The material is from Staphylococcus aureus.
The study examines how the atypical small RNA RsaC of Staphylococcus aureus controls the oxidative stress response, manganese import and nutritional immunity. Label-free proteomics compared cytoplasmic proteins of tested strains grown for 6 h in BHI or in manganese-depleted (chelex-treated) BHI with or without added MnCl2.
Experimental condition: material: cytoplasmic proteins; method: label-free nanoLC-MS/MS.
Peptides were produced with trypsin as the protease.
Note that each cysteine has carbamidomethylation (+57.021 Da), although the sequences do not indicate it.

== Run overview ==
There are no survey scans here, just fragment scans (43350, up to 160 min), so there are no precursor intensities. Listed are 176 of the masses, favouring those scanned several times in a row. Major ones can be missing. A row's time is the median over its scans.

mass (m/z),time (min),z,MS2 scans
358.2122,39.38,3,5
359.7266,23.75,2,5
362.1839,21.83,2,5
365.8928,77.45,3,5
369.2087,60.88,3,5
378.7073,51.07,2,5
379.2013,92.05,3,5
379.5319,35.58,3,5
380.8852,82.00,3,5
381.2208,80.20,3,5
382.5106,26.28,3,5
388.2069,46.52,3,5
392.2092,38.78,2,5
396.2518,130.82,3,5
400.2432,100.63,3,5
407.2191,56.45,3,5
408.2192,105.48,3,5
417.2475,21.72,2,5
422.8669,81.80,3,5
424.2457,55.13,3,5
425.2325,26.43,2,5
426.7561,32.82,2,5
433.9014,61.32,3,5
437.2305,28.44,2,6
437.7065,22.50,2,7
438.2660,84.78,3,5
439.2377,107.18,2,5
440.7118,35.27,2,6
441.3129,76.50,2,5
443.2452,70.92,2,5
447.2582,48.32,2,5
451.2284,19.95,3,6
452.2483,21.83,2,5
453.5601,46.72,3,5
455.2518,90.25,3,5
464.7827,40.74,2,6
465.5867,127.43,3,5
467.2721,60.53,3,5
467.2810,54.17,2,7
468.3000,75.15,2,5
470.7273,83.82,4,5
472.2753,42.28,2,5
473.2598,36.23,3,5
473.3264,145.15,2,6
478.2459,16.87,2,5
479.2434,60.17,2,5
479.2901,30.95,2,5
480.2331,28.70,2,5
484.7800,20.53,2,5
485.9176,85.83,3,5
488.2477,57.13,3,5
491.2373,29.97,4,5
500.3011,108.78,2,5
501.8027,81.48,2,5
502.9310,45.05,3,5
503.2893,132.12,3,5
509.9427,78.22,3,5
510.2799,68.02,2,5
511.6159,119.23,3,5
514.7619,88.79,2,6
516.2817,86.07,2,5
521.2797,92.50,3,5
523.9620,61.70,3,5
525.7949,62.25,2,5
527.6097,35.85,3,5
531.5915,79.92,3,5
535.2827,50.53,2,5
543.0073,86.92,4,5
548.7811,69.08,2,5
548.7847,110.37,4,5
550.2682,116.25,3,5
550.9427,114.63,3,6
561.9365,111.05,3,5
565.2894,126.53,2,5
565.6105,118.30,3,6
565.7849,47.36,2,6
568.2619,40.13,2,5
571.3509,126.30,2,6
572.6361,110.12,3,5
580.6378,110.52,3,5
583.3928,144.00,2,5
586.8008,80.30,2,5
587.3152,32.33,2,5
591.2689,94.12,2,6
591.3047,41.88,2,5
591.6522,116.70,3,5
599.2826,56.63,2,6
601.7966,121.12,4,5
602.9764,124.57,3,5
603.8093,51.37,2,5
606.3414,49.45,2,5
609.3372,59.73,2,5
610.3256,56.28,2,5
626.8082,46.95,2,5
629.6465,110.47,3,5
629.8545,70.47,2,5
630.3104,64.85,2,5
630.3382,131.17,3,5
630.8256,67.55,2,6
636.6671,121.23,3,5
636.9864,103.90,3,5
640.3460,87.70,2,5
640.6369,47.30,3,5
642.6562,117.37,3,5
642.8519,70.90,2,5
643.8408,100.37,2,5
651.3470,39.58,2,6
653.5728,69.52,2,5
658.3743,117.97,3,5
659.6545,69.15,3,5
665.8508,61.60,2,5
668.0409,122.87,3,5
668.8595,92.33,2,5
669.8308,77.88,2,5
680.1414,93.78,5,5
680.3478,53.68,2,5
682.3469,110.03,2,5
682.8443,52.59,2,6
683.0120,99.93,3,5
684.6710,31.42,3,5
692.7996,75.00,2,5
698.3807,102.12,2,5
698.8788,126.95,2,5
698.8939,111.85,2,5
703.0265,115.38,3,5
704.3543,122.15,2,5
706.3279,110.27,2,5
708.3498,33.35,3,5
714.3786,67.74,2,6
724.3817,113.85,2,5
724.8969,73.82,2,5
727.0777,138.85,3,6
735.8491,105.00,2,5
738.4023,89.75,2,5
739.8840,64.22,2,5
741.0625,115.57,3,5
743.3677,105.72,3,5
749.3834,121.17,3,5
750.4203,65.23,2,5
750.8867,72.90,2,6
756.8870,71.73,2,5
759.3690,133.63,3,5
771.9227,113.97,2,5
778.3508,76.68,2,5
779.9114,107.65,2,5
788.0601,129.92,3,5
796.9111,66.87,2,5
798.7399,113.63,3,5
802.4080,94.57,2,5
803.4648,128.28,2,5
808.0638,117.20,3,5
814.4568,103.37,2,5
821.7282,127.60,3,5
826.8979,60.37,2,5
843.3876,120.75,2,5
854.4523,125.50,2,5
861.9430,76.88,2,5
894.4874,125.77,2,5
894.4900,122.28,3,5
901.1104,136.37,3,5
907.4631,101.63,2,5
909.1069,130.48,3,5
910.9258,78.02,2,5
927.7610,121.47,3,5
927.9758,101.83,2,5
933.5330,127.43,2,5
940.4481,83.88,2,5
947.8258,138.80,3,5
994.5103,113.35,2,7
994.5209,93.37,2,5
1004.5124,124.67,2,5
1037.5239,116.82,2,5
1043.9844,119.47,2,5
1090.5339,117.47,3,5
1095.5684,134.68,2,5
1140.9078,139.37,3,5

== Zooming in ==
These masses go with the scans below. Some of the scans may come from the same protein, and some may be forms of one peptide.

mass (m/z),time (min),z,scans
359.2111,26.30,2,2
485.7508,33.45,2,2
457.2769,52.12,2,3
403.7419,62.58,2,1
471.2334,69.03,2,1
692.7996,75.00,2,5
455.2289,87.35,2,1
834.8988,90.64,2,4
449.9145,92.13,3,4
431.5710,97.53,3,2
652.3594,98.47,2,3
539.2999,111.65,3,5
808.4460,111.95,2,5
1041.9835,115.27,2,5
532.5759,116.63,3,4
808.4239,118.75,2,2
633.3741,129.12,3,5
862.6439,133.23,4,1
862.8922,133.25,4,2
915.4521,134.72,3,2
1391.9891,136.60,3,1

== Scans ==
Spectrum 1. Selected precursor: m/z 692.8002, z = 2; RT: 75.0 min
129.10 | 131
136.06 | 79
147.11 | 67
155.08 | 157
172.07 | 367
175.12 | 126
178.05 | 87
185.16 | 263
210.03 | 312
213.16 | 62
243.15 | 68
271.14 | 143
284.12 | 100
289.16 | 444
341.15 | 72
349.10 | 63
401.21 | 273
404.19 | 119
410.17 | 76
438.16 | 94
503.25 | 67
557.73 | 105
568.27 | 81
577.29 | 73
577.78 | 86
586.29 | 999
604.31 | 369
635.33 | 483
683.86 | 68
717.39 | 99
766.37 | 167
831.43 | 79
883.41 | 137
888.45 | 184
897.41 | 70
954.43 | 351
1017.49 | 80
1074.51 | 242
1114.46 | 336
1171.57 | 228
Peak identities: 172.07 = b2, 175.12 = y1, 243.15 = a3, 271.14 = b3, 349.10 = internal-CGM, 401.21 = y3, 557.73 = y9^2, 635.33 = y5, 766.37 = y6, 897.41 = y7, 954.43 = y8, 1114.46 = y9
What it could be: {"GNVCGMMPHPER": "secure, 99%"}

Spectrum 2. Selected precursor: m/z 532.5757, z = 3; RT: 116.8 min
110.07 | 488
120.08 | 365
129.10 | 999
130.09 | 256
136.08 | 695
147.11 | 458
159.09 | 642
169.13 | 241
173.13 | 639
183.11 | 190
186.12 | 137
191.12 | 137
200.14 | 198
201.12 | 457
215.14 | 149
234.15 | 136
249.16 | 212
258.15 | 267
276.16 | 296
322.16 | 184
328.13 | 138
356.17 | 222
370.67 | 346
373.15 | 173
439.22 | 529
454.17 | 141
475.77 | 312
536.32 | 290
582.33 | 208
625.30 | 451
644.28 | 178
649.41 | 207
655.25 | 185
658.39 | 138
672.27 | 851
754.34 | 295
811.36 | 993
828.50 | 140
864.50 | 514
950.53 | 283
Peak identities: 110.07 = immonium H, 120.08 = immonium F, 129.10 = y1-H2O, 130.09 = y1-NH3, 136.08 = immonium Y, 147.11 = y1, 159.09 = immonium W, 191.12 = a2, 258.15 = y2-H2O, 276.16 = y2, 328.13 = b6-NH3^2, 356.17 = b3, 373.15 = internal-GEW, 439.22 = y3, 454.17 = internal-HSDN, 625.30 = y4, 644.28 = a6, 655.25 = b6-NH3, 672.27 = b6, 754.34 = y5, 811.36 = y6
What it could be: {"AFHSDNLGEWYEK": "secure, 99%"}

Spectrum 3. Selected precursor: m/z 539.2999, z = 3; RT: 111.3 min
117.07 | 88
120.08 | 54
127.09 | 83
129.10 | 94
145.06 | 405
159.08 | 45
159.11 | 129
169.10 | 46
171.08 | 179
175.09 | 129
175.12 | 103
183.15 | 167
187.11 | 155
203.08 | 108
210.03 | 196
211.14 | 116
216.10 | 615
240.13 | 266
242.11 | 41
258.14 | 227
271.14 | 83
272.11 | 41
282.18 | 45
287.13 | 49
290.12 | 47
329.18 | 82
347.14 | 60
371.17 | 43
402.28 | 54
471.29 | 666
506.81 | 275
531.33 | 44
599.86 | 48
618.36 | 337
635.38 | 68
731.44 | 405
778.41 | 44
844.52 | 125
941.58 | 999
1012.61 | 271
Peak identities: 117.07 = a2, 145.06 = b2, 159.08 = internal-AS, 159.11 = internal-SV-CO, 169.10 = internal-AP, 175.09 = internal-AM-CO, 175.12 = y1, 183.15 = internal-PI-CO, 187.11 = internal-SV, 203.08 = internal-AM, 211.14 = internal-PI, 216.10 = b3, 240.13 = internal-ASV-H2O, 258.14 = internal-ASV, 272.11 = internal-MAS-H2O, 282.18 = internal-API, 290.12 = internal-MAS, 329.18 = internal-ASVA, 347.14 = b4, 402.28 = y3, 471.29 = y8^2, 506.81 = y9^2, 531.33 = y4, 599.86 = y11^2, 618.36 = y5, 635.38 = y12^2, 731.44 = y6, 844.52 = y7, 941.58 = y8, 1012.61 = y9
What it could be: {"SGAMASVAPIISEVKR": "secure, 99%"}

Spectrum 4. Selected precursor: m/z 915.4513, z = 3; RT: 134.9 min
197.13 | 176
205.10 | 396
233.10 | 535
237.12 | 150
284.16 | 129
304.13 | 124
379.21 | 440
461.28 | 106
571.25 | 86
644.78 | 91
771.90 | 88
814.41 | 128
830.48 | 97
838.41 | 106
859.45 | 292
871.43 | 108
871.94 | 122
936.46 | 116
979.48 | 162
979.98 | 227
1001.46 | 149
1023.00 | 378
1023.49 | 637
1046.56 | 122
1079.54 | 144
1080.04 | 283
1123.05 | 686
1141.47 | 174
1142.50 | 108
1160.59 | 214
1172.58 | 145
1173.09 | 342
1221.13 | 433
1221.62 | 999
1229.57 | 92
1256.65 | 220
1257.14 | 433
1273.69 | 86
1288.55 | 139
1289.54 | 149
Peak identities: 205.10 = a2, 233.10 = b2, 284.16 = internal-PVS, 304.13 = b3, 379.21 = y3, 814.41 = y22^3, 871.43 = y15^2, 979.48 = y17^2, 979.98 = y17^2 M+1, 1023.00 = y18^2, 1023.49 = y18^2 M+1, 1079.54 = y19^2, 1080.04 = y19^2 M+1, 1123.05 = y20^2, 1172.58 = y21^2, 1173.09 = y21^2 M+1, 1221.13 = y22^2, 1256.65 = y23^2
What it could be: {"TMAPVSLSSEAEYQRGYGPLLDGFR": "probable, 90%"}

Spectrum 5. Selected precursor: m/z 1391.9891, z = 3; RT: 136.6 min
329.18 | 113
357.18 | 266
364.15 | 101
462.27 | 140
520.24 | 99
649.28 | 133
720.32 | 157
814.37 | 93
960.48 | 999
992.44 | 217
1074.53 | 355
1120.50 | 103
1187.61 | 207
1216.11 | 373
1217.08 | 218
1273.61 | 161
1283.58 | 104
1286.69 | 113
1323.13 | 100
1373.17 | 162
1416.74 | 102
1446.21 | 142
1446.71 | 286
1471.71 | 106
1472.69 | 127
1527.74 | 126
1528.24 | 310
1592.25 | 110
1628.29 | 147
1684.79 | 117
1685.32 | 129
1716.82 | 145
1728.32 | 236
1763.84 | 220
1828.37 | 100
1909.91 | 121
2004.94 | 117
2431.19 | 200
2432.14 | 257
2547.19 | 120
Peak identities: 329.18 = a4, 357.18 = b4, 364.15 = internal-YEA, 462.27 = y4, 520.24 = b5, 649.28 = b6, 720.32 = b7, 960.48 = y9, 992.44 = b10, 1074.53 = y10, 1120.50 = b11, 1187.61 = y11, 1216.11 = y22^2, 1273.61 = y23^2, 1283.58 = b12, 1286.69 = y12, 1323.13 = y24^2, 1446.21 = y26^2, 1446.71 = y26^2 M+1, 1527.74 = y27^2, 1528.24 = y27^2 M+1, 1684.79 = b31^2, 1716.82 = y16, 2004.94 = y18, 2431.19 = y22
What it could be: {"AGEVYEASNAQYFVVDPVMVCKGEDEVLNPGNTEAMIK": "probable, 90%"}

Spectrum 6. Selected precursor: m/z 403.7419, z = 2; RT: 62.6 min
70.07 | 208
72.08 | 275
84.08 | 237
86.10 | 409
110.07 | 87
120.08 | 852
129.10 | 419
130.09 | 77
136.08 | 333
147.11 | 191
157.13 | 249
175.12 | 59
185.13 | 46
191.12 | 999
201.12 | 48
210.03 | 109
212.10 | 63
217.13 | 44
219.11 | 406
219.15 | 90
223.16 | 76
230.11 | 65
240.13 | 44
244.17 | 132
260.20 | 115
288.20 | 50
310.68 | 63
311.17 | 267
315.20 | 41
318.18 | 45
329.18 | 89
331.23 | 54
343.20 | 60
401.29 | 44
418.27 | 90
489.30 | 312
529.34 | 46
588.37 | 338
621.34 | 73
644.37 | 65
Peak identities: 72.08 = immonium V, 84.08 = immonium K-NH3, 86.10 = immonium L/I, 120.08 = immonium F, 129.10 = y1-H2O, 130.09 = y1-NH3, 147.11 = y1, 157.13 = internal-AI-CO, 185.13 = internal-AI, 191.12 = a2, 201.12 = y4-NH3^2, 212.10 = internal-ASA-H2O, 219.11 = b2, 230.11 = internal-ASA, 260.20 = y2, 318.18 = b3, 329.18 = internal-VASA, 331.23 = y3, 343.20 = internal-ASAI, 418.27 = y4, 489.30 = y5, 588.37 = y6
What it could be: {"AFVASAIK": "secure, 99%"}

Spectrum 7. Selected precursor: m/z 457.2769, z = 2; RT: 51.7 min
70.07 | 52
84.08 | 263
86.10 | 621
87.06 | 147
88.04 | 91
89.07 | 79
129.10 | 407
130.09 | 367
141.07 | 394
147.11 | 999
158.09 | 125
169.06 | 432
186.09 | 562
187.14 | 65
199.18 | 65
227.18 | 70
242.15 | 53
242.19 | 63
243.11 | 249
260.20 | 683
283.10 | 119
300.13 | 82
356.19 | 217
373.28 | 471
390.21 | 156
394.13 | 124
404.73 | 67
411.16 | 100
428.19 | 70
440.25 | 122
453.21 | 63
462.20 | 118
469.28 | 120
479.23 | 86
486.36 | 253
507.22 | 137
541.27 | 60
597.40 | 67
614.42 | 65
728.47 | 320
Peak identities: 84.08 = immonium K-NH3, 86.10 = immonium L/I, 87.06 = immonium N, 129.10 = y1-H2O, 130.09 = y1-NH3, 147.11 = y1, 158.09 = a2, 169.06 = b2-NH3, 186.09 = b2, 199.18 = internal-II-CO, 227.18 = internal-II, 242.15 = internal-QI, 242.19 = y2-H2O, 243.11 = internal-NQ, 260.20 = y2, 283.10 = b3-NH3, 300.13 = b3, 356.19 = internal-NQI, 373.28 = y3, 411.16 = b4-NH3, 428.19 = b4, 469.28 = internal-NQII, 486.36 = y4, 541.27 = b5, 597.40 = y5-NH3, 614.42 = y5, 728.47 = y6
What it could be: {"ANNQIILK": "secure, 99%"}

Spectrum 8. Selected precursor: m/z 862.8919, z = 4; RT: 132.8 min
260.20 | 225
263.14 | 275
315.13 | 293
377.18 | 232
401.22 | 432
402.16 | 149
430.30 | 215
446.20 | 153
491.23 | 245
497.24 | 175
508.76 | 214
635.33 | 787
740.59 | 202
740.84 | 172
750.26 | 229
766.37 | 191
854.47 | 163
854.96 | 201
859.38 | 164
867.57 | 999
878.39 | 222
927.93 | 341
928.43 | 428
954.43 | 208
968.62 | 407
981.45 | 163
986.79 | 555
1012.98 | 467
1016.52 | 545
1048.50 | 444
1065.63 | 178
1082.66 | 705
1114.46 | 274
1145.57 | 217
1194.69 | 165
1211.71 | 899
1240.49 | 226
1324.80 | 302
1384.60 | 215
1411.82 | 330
Against scan 1, the neutral mass is about 2063.95 Da heavier. Recurring here: scan 1's y3, y5, y6, y8 and y9.
Peak identities: 263.14 = b2, 377.18 = b3, 401.22 = y3, 491.23 = b4, 635.33 = y5, 766.37 = y6, 878.39 = y15^2, 927.93 = y16^2, 928.43 = y16^2 M+1, 954.43 = y8, 986.79 = y27^3, 1012.98 = y18^2, 1048.50 = y19^2, 1114.46 = y9, 1240.49 = b11, 1384.60 = y12
What it could be: {"YVNNPN[+0.9840]GSYDDIAGIVNEKGNVCGMMPHPER": "favoured, 75%", "YVNNPNGSYDDIAGIVNEKGNVCGMMPHPER via the M+1 peak": "outside chance, 15%"}

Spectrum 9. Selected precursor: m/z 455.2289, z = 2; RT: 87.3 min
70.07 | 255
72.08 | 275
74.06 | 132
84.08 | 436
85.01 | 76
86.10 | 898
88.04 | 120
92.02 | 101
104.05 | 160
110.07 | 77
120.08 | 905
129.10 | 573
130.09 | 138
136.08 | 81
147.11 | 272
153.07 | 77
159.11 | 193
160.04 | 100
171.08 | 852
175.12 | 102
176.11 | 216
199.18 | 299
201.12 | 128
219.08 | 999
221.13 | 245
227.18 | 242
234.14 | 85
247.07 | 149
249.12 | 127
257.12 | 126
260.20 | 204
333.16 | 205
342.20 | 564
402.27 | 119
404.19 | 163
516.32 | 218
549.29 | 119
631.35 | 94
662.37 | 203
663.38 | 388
Peak identities: 84.08 = immonium K-NH3, 86.10 = immonium L/I, 88.04 = a1, 104.05 = immonium M, 120.08 = immonium F, 129.10 = y1-H2O, 130.09 = y1-NH3, 147.11 = y1, 219.08 = a2, 247.07 = b2, 257.12 = internal-NAA, 260.20 = y2, 333.16 = internal-FNA, 402.27 = y4, 404.19 = internal-FNAA, 516.32 = y5, 663.38 = y6
What it could be: {"DMFNAAIK": "secure, 99%"}

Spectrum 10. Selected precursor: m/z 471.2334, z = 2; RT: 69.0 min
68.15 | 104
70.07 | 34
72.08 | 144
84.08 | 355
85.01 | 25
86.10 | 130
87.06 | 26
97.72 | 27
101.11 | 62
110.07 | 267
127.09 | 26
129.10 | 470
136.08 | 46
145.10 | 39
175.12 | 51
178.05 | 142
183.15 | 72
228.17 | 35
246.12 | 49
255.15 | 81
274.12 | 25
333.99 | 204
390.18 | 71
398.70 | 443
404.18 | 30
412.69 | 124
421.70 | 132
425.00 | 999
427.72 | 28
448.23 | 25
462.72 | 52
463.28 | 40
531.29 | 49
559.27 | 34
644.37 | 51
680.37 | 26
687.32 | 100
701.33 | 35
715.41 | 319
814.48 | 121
Peak identities: 72.08 = immonium V, 110.07 = immonium H, 246.12 = a2, 255.15 = y2, 274.12 = b2, 404.18 = b6-NH3^2, 412.69 = b6^2, 427.72 = y6^2, 462.72 = p-NH3^2, 559.27 = b4, 687.32 = b5
What it could be: {"SWREQHV": "secure, 99%"}
Further peaks fit a co-eluting peptide: KVAIENLR (2+, m/z 471.79): 175.12 = y1, 228.17 = b2, 531.29 = y4, 644.37 = y5, 715.41 = y6, 814.48 = y7

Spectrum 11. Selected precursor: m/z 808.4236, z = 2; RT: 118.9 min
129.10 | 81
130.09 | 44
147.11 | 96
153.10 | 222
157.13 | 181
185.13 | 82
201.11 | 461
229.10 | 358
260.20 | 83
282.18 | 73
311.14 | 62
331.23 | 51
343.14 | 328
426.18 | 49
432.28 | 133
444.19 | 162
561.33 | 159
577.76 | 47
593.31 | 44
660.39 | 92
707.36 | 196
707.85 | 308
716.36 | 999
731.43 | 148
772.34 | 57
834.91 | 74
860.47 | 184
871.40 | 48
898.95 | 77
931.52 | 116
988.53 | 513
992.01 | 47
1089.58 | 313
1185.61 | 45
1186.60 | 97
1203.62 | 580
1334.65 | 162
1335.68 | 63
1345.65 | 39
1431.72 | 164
Peak identities: 129.10 = y1-H2O, 130.09 = y1-NH3, 147.11 = y1, 157.13 = a2, 185.13 = b2, 201.11 = internal-PM-CO, 229.10 = internal-PM, 260.20 = y2, 282.18 = b3, 331.23 = y3, 343.14 = internal-PMN, 432.28 = y4, 444.19 = internal-PMNT, 561.33 = y5, 593.31 = y12-H2O^2, 660.39 = y6, 707.36 = y14-H2O^2, 707.85 = y14-NH3^2, 716.36 = y14^2, 731.43 = y7, 860.47 = y8, 931.52 = y9, 988.53 = y10, 1089.58 = y11, 1185.61 = y12-H2O, 1186.60 = y12-NH3, 1203.62 = y12, 1334.65 = y13, 1431.72 = y14
What it could be: {"ALPMNTGAEAVETALK": "secure, 99%"}

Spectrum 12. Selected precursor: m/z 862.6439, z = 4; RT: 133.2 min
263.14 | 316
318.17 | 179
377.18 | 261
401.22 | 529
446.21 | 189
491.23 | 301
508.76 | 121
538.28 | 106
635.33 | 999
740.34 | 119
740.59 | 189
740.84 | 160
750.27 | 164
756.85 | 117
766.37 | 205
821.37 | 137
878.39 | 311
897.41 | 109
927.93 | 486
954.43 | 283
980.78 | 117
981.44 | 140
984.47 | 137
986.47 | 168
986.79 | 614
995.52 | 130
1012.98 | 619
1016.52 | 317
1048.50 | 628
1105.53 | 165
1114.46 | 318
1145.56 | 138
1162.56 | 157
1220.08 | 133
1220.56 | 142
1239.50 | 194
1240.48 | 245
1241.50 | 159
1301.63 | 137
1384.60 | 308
Against scan 1, this peptide measures about 2062.96 Da heavier. Recurring here: scan 1's y3, y5, y6, y7, y8 and y9.
Peak identities: 263.14 = b2, 318.17 = y5^2, 377.18 = b3, 401.22 = y3, 491.23 = b4, 538.28 = y4, 635.33 = y5, 756.85 = y13^2, 766.37 = y6, 821.37 = y14^2, 878.39 = y15^2, 897.41 = y7, 927.93 = y16^2, 954.43 = y8, 984.47 = y17^2, 1012.98 = y18^2, 1048.50 = y19^2, 1114.46 = y9, 1162.56 = y21^2, 1220.08 = y22^2, 1239.50 = b11, 1384.60 = y12
What it could be: {"YVNNPNGSYDDIAGIVNEKGNVCGMMPHPER": "secure, 99%"}

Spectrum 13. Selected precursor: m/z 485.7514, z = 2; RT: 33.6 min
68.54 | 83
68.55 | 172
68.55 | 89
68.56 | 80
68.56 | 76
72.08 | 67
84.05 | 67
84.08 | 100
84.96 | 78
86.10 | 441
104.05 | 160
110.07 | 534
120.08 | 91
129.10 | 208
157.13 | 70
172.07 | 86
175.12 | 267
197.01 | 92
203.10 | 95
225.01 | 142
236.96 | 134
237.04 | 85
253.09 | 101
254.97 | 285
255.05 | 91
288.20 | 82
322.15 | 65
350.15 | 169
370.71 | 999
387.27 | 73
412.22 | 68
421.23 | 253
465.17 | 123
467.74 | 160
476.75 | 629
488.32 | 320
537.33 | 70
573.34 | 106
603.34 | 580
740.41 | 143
Peak identities: 72.08 = immonium V, 84.05 = immonium E-H2O, 86.10 = immonium L/I, 110.07 = immonium H, 175.12 = y1, 203.10 = a2, 253.09 = internal-HD, 288.20 = y2, 350.15 = b3-H2O, 370.71 = y6^2, 387.27 = y3, 412.22 = y7-H2O^2, 421.23 = y7^2, 465.17 = b4-H2O, 476.75 = p-H2O^2, 488.32 = y4, 603.34 = y5, 740.41 = y6
What it could be: {"ETHDTVIR": "secure, 99%"}

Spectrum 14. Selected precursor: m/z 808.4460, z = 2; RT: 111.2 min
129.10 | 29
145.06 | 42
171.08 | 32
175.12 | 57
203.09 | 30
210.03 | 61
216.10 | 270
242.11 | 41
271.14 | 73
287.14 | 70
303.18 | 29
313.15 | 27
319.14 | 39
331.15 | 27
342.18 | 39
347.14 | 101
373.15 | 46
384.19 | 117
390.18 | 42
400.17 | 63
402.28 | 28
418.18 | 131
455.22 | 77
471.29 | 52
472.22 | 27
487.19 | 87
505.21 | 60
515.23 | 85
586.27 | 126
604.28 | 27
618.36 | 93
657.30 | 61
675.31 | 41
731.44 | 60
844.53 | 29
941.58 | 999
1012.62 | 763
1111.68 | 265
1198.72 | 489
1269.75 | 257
Same neutral mass as scan 3, in a different charge state and at about the same time. The peaks in common include that scan's y1, y3, y5, y6, y7, y8, y8^2 and y9.
Peak identities: 145.06 = b2, 175.12 = y1, 203.09 = internal-AM, 216.10 = b3, 319.14 = a4, 331.15 = internal-GAMA, 347.14 = b4, 390.18 = a5, 400.17 = b5-H2O, 402.28 = y3, 418.18 = b5, 471.29 = y8^2, 487.19 = b6-H2O, 505.21 = b6, 586.27 = b7-H2O, 604.28 = b7, 618.36 = y5, 657.30 = b8-H2O, 675.31 = b8, 731.44 = y6, 844.53 = y7, 941.58 = y8, 1012.62 = y9, 1111.68 = y10, 1198.72 = y11, 1269.75 = y12
What it could be: {"SGAMASVAPIISEVKR": "secure, 99%"}

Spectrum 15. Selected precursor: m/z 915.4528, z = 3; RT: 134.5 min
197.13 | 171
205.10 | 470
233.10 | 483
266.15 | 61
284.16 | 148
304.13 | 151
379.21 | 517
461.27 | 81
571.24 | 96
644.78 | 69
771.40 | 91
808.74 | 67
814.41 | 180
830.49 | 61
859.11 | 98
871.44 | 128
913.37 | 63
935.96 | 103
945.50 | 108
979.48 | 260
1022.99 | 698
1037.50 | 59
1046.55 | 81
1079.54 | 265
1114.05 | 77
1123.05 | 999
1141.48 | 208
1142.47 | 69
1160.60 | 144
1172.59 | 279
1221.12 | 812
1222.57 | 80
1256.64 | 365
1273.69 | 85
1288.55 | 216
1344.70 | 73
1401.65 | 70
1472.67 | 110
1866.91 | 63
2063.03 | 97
Same precursor as scan 4 and at about the same time. The peaks in common include that scan's y17^2, y18^2, y19^2, y20^2, y21^2, y22^2, y22^3 and y23^2.
Peak identities: 197.13 = internal-PV, 205.10 = a2, 233.10 = b2, 266.15 = internal-PVS-H2O, 284.16 = internal-PVS, 304.13 = b3, 379.21 = y3, 771.40 = y13^2, 814.41 = y22^3, 871.44 = y15^2, 935.96 = y16^2, 979.48 = y17^2, 1022.99 = y18^2, 1079.54 = y19^2, 1114.05 = y20-H2O^2, 1123.05 = y20^2, 1172.59 = y21^2, 1221.12 = y22^2, 1256.64 = y23^2
What it could be: {"TMAPVSLSSEAEYQRGYGPLLDGFR": "probable, 90%"}
Further peaks fit a co-eluting peptide: MIDHGMNNVEFIAINTDGQALNLSK (3+, m/z 915.79): 461.27 = y4, 913.37 = b8, 945.50 = y9, 1046.55 = y10, 1141.48 = b10, 1160.60 = y11, 1273.69 = y12, 1288.55 = b11, 1472.67 = b13

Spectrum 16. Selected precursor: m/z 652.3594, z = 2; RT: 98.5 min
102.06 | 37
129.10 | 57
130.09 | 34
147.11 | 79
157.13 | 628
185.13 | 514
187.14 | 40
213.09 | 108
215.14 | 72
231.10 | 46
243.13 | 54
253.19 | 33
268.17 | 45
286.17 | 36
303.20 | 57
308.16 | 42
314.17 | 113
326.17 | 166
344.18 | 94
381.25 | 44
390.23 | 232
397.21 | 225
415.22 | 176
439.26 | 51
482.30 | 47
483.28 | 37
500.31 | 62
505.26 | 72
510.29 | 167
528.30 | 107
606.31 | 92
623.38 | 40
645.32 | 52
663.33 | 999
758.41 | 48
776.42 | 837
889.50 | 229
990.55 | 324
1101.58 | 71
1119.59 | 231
Peak identities: 102.06 = immonium E, 129.10 = y1-H2O, 130.09 = y1-NH3, 147.11 = y1, 157.13 = a2, 185.13 = b2, 187.14 = internal-TL-CO, 213.09 = internal-ET-H2O, 215.14 = internal-TL, 231.10 = internal-ET, 243.13 = internal-LE, 286.17 = a3, 303.20 = y3, 314.17 = b3, 326.17 = internal-LET-H2O, 344.18 = internal-LET, 390.23 = y4, 397.21 = b4-H2O, 415.22 = b4, 500.31 = a5, 505.26 = y5, 510.29 = b5-H2O, 528.30 = b5, 606.31 = y6, 623.38 = b6-H2O, 645.32 = y7-H2O, 663.33 = y7, 758.41 = y8-H2O, 776.42 = y8, 889.50 = y9, 990.55 = y10, 1101.58 = y11-H2O, 1119.59 = y11
What it could be: {"ALETLLGTDSGVK": "secure, 99%"}

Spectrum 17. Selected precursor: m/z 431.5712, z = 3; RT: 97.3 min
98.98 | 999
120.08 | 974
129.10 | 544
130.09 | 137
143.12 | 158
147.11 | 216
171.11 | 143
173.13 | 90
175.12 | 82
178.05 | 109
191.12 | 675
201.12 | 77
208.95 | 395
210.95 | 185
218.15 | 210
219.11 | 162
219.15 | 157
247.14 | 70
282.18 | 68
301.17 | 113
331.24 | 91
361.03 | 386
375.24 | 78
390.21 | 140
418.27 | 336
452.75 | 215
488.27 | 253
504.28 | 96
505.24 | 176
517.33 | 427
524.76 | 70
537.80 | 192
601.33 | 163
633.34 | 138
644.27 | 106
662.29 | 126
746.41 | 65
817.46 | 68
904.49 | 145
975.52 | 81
Relative to scan 6, the neutral mass is about 486.22 Da heavier. Shared peaks include that scan's b2 and y1. Moved by the same mass: that scan's y2 to 746.41 (y6 here), y3 to 817.46 (y7 here), y4 to 904.49 (y8 here), y5 to 975.52 (y9 here).
Peak identities: 120.08 = immonium F, 129.10 = y1-H2O, 130.09 = y1-NH3, 143.12 = internal-VA-CO, 147.11 = y1, 171.11 = internal-VA, 191.12 = a2, 219.11 = b2, 219.15 = internal-FV-CO, 247.14 = internal-FV, 390.21 = y3, 452.75 = y8^2, 488.27 = y9^2, 505.24 = y4, 537.80 = y10^2, 633.34 = y5, 746.41 = y6, 817.46 = y7, 904.49 = y8, 975.52 = y9
What it could be: {"AFVASAIKN[+0.9840]GWK": "secure, 99%"}

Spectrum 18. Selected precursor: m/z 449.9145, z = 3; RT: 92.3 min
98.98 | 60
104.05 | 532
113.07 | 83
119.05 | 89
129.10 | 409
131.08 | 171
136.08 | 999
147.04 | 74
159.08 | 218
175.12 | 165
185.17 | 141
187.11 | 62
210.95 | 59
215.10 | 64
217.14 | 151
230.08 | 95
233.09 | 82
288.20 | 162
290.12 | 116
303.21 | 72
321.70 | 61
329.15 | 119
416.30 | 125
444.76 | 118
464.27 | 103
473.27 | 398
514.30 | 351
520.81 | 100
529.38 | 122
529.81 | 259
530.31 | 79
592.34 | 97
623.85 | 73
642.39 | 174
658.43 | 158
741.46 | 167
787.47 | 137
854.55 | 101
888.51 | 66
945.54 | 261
Peak identities: 104.05 = immonium M, 131.08 = a2, 159.08 = b2, 175.12 = y1, 290.12 = b3, 303.21 = y2, 416.30 = y3, 444.76 = y7^2, 464.27 = y8-H2O^2, 473.27 = y8^2, 520.81 = y9-H2O^2, 529.38 = y4, 529.81 = y9^2, 623.85 = y11^2, 658.43 = y5, 787.47 = y6, 888.51 = y7, 945.54 = y8
What it could be: {"TGMLGTEEIIKR": "secure, 99%"}
Further peaks fit a co-eluting peptide: YNDVLVKPEIR (3+, m/z 449.25): 288.20 = y2, 514.30 = y4, 642.39 = y5, 741.46 = y6, 854.55 = y7

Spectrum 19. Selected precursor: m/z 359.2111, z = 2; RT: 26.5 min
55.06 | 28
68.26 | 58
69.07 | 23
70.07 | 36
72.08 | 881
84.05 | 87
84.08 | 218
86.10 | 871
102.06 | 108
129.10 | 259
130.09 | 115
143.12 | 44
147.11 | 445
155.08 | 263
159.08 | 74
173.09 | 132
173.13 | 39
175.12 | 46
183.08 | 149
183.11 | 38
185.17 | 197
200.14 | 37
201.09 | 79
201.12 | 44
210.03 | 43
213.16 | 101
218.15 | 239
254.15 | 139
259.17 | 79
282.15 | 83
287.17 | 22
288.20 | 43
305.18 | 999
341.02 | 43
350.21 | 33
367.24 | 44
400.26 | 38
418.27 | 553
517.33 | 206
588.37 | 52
Peak identities: 72.08 = immonium V, 84.05 = immonium E-H2O, 84.08 = immonium K-NH3, 86.10 = immonium L/I, 102.06 = a1, 129.10 = y1-H2O, 130.09 = y1-NH3, 147.11 = y1, 159.08 = internal-SA, 173.09 = a2, 183.08 = b2-H2O, 185.17 = internal-VI-CO, 200.14 = y2-H2O, 201.09 = b2, 201.12 = y2-NH3, 213.16 = internal-VI, 218.15 = y2, 259.17 = y5^2, 282.15 = b3-H2O, 287.17 = y3-H2O, 305.18 = y3, 400.26 = y4-H2O, 418.27 = y4, 517.33 = y5, 588.37 = y6
What it could be: {"EAVISAK": "secure, 99%"}

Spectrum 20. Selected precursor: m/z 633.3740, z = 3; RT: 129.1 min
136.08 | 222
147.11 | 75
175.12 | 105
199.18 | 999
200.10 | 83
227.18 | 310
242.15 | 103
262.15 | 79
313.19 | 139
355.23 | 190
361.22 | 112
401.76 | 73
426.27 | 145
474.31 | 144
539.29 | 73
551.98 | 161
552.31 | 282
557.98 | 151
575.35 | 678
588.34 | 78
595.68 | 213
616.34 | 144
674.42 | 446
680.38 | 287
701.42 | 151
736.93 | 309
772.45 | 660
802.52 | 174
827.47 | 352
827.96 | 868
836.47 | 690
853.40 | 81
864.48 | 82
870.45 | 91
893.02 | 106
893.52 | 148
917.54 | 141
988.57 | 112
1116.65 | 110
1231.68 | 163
Peak identities: 175.12 = y1, 199.18 = a2, 200.10 = internal-QA, 227.18 = b2, 242.15 = internal-IQ, 262.15 = y2, 313.19 = internal-IQA, 355.23 = b3, 361.22 = y3, 401.76 = y7^2, 426.27 = b4, 474.31 = y4, 557.98 = y15^3, 575.35 = y5, 595.68 = y16^3, 616.34 = y11^2, 674.42 = y6, 680.38 = y12^2, 736.93 = y13^2, 772.45 = y14^2, 802.52 = y7, 827.47 = y15-H2O^2, 827.96 = y15-NH3^2, 836.47 = y15^2, 893.02 = y16^2, 893.52 = y16^2 M+1, 917.54 = y8, 988.57 = y9, 1231.68 = y11
What it could be: {"IIQALKDQADKVTLVSR": "secure, 99%"}

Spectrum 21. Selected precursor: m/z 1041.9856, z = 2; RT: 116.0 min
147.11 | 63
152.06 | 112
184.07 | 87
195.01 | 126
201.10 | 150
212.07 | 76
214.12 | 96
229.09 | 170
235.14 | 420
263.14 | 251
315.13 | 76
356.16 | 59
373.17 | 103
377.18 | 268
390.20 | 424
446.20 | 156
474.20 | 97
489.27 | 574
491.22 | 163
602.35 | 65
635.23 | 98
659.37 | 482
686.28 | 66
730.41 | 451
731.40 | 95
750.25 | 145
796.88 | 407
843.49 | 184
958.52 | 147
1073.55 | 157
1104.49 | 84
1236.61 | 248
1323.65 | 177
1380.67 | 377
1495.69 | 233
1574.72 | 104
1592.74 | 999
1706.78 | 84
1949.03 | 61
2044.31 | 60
Compared with scan 12, this peptide measures about 1364.59 Da lighter. Shared peaks include that scan's b2, b3 and b4.
Peak identities: 147.11 = y1, 201.10 = internal-NN-CO, 214.12 = internal-VN, 229.09 = internal-NN, 235.14 = a2, 263.14 = b2, 373.17 = y3-NH3, 377.18 = b3, 390.20 = y3, 474.20 = b4-NH3, 489.27 = y4, 491.22 = b4, 602.35 = y5, 635.23 = internal-PN[+0.9840]GSYD, 659.37 = y6, 686.28 = b6-NH3, 730.41 = y7, 796.88 = y15^2, 843.49 = y8, 958.52 = y9, 1073.55 = y10, 1236.61 = y11, 1323.65 = y12, 1380.67 = y13, 1495.69 = y14, 1574.72 = y15-H2O, 1592.74 = y15, 1706.78 = y16
What it could be: {"YVNNPN[+0.9840]GSYDDIAGIVNEK": "secure, 99%"}

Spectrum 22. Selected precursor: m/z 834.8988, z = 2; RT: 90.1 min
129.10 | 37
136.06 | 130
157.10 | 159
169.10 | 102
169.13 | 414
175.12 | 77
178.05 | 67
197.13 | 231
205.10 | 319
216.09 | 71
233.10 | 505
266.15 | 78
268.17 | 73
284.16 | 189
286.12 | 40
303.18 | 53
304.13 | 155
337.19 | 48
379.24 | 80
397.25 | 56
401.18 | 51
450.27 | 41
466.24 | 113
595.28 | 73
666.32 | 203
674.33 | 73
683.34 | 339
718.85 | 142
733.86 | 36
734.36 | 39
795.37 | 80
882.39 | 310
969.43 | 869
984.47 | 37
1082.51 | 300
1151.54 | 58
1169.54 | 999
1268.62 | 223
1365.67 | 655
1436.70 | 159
Compared with scan 4, the neutral mass is about 1075.55 Da lighter. The peaks in common include scan 4's b2 and b3. Moved by the same mass, divided by the ion's charge: that scan's y22^2 to 683.34 (y12^2 here), y23^2 to 718.85 (y13^2 here).
Peak identities: 169.10 = internal-AP, 169.13 = internal-PV-CO, 175.12 = y1, 197.13 = internal-PV, 205.10 = a2, 233.10 = b2, 266.15 = internal-PVS-H2O, 268.17 = internal-APV, 284.16 = internal-PVS, 286.12 = b3-H2O, 303.18 = y2, 304.13 = b3, 397.25 = internal-PVSL, 401.18 = b4, 466.24 = y3, 595.28 = y4, 666.32 = y5, 674.33 = y12-H2O^2, 683.34 = y12^2, 718.85 = y13^2, 795.37 = y6, 882.39 = y7, 969.43 = y8, 1082.51 = y9, 1151.54 = y10-H2O, 1169.54 = y10, 1268.62 = y11, 1365.67 = y12, 1436.70 = y13
What it could be: {"TMAPVSLSSEAEYQR": "secure, 99%"}

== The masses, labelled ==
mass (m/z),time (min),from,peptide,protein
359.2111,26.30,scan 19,EAVISAK,pyridoxal kinase (A0A0H3JTP0)
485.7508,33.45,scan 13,ETHDTVIR,rocD2
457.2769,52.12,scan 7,ANNQIILK,purQ
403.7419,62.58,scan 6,AFVASAIK,pyridoxal kinase (A0A0H3JTP0)
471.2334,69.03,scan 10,SWREQHV,purQ
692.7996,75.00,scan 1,GNVCGMMPHPER,purQ
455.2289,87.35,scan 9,DMFNAAIK,purQ
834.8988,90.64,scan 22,TMAPVSLSSEAEYQR,rocD2
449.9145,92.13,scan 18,TGMLGTEEIIKR,pyridoxal kinase (A0A0H3JTP0)
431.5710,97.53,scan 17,AFVASAIKN[+0.9840]GWK,pyridoxal kinase (A0A0H3JTP0)
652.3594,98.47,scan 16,ALETLLGTDSGVK,purQ
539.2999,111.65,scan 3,SGAMASVAPIISEVKR,purQ
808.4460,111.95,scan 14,SGAMASVAPIISEVKR,purQ
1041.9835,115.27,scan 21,YVNNPN[+0.9840]GSYDDIAGIVNEK,purQ
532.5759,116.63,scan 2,AFHSDNLGEWYEK,rocD2
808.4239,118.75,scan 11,ALPMNTGAEAVETALK,rocD2
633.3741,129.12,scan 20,IIQALKDQADKVTLVSR,rocD2
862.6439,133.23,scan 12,YVNNPNGSYDDIAGIVNEKGNVCGMMPHPER,purQ
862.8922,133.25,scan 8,YVNNPN[+0.9840]GSYDDIAGIVNEKGNVCGMMPHPER (uncertain),purQ
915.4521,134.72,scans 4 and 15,TMAPVSLSSEAEYQRGYGPLLDGFR,rocD2
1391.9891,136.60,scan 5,AGEVYEASNAQYFVVDPVMVCKGEDEVLNPGNTEAMIK,pyridoxal kinase (A0A0H3JTP0)

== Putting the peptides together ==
- Scans 1, 3, 7, 8, 9, 10, 12, 14, 16 and 21: 8 peptides of Phosphoribosylformylglycinamidine synthase subunit PurQ (purQ, P65904). These scans cover residues 16-23, 58-73, 158-209 and 217-223 of its 223 residues.
- Scans 2, 4, 11, 13, 15, 20 and 22: 6 peptides of Ornithine aminotransferase 2 (rocD2, P60297). These scans cover residues 61-90, 100-115, 145-169 and 365-372 of its 396 residues.
- Scans 5, 6, 17, 18 and 19: 5 peptides of pyridoxal kinase (SAV0580, A0A0H3JTP0). These scans cover residues 78-127 and 232-250 of its 276 residues.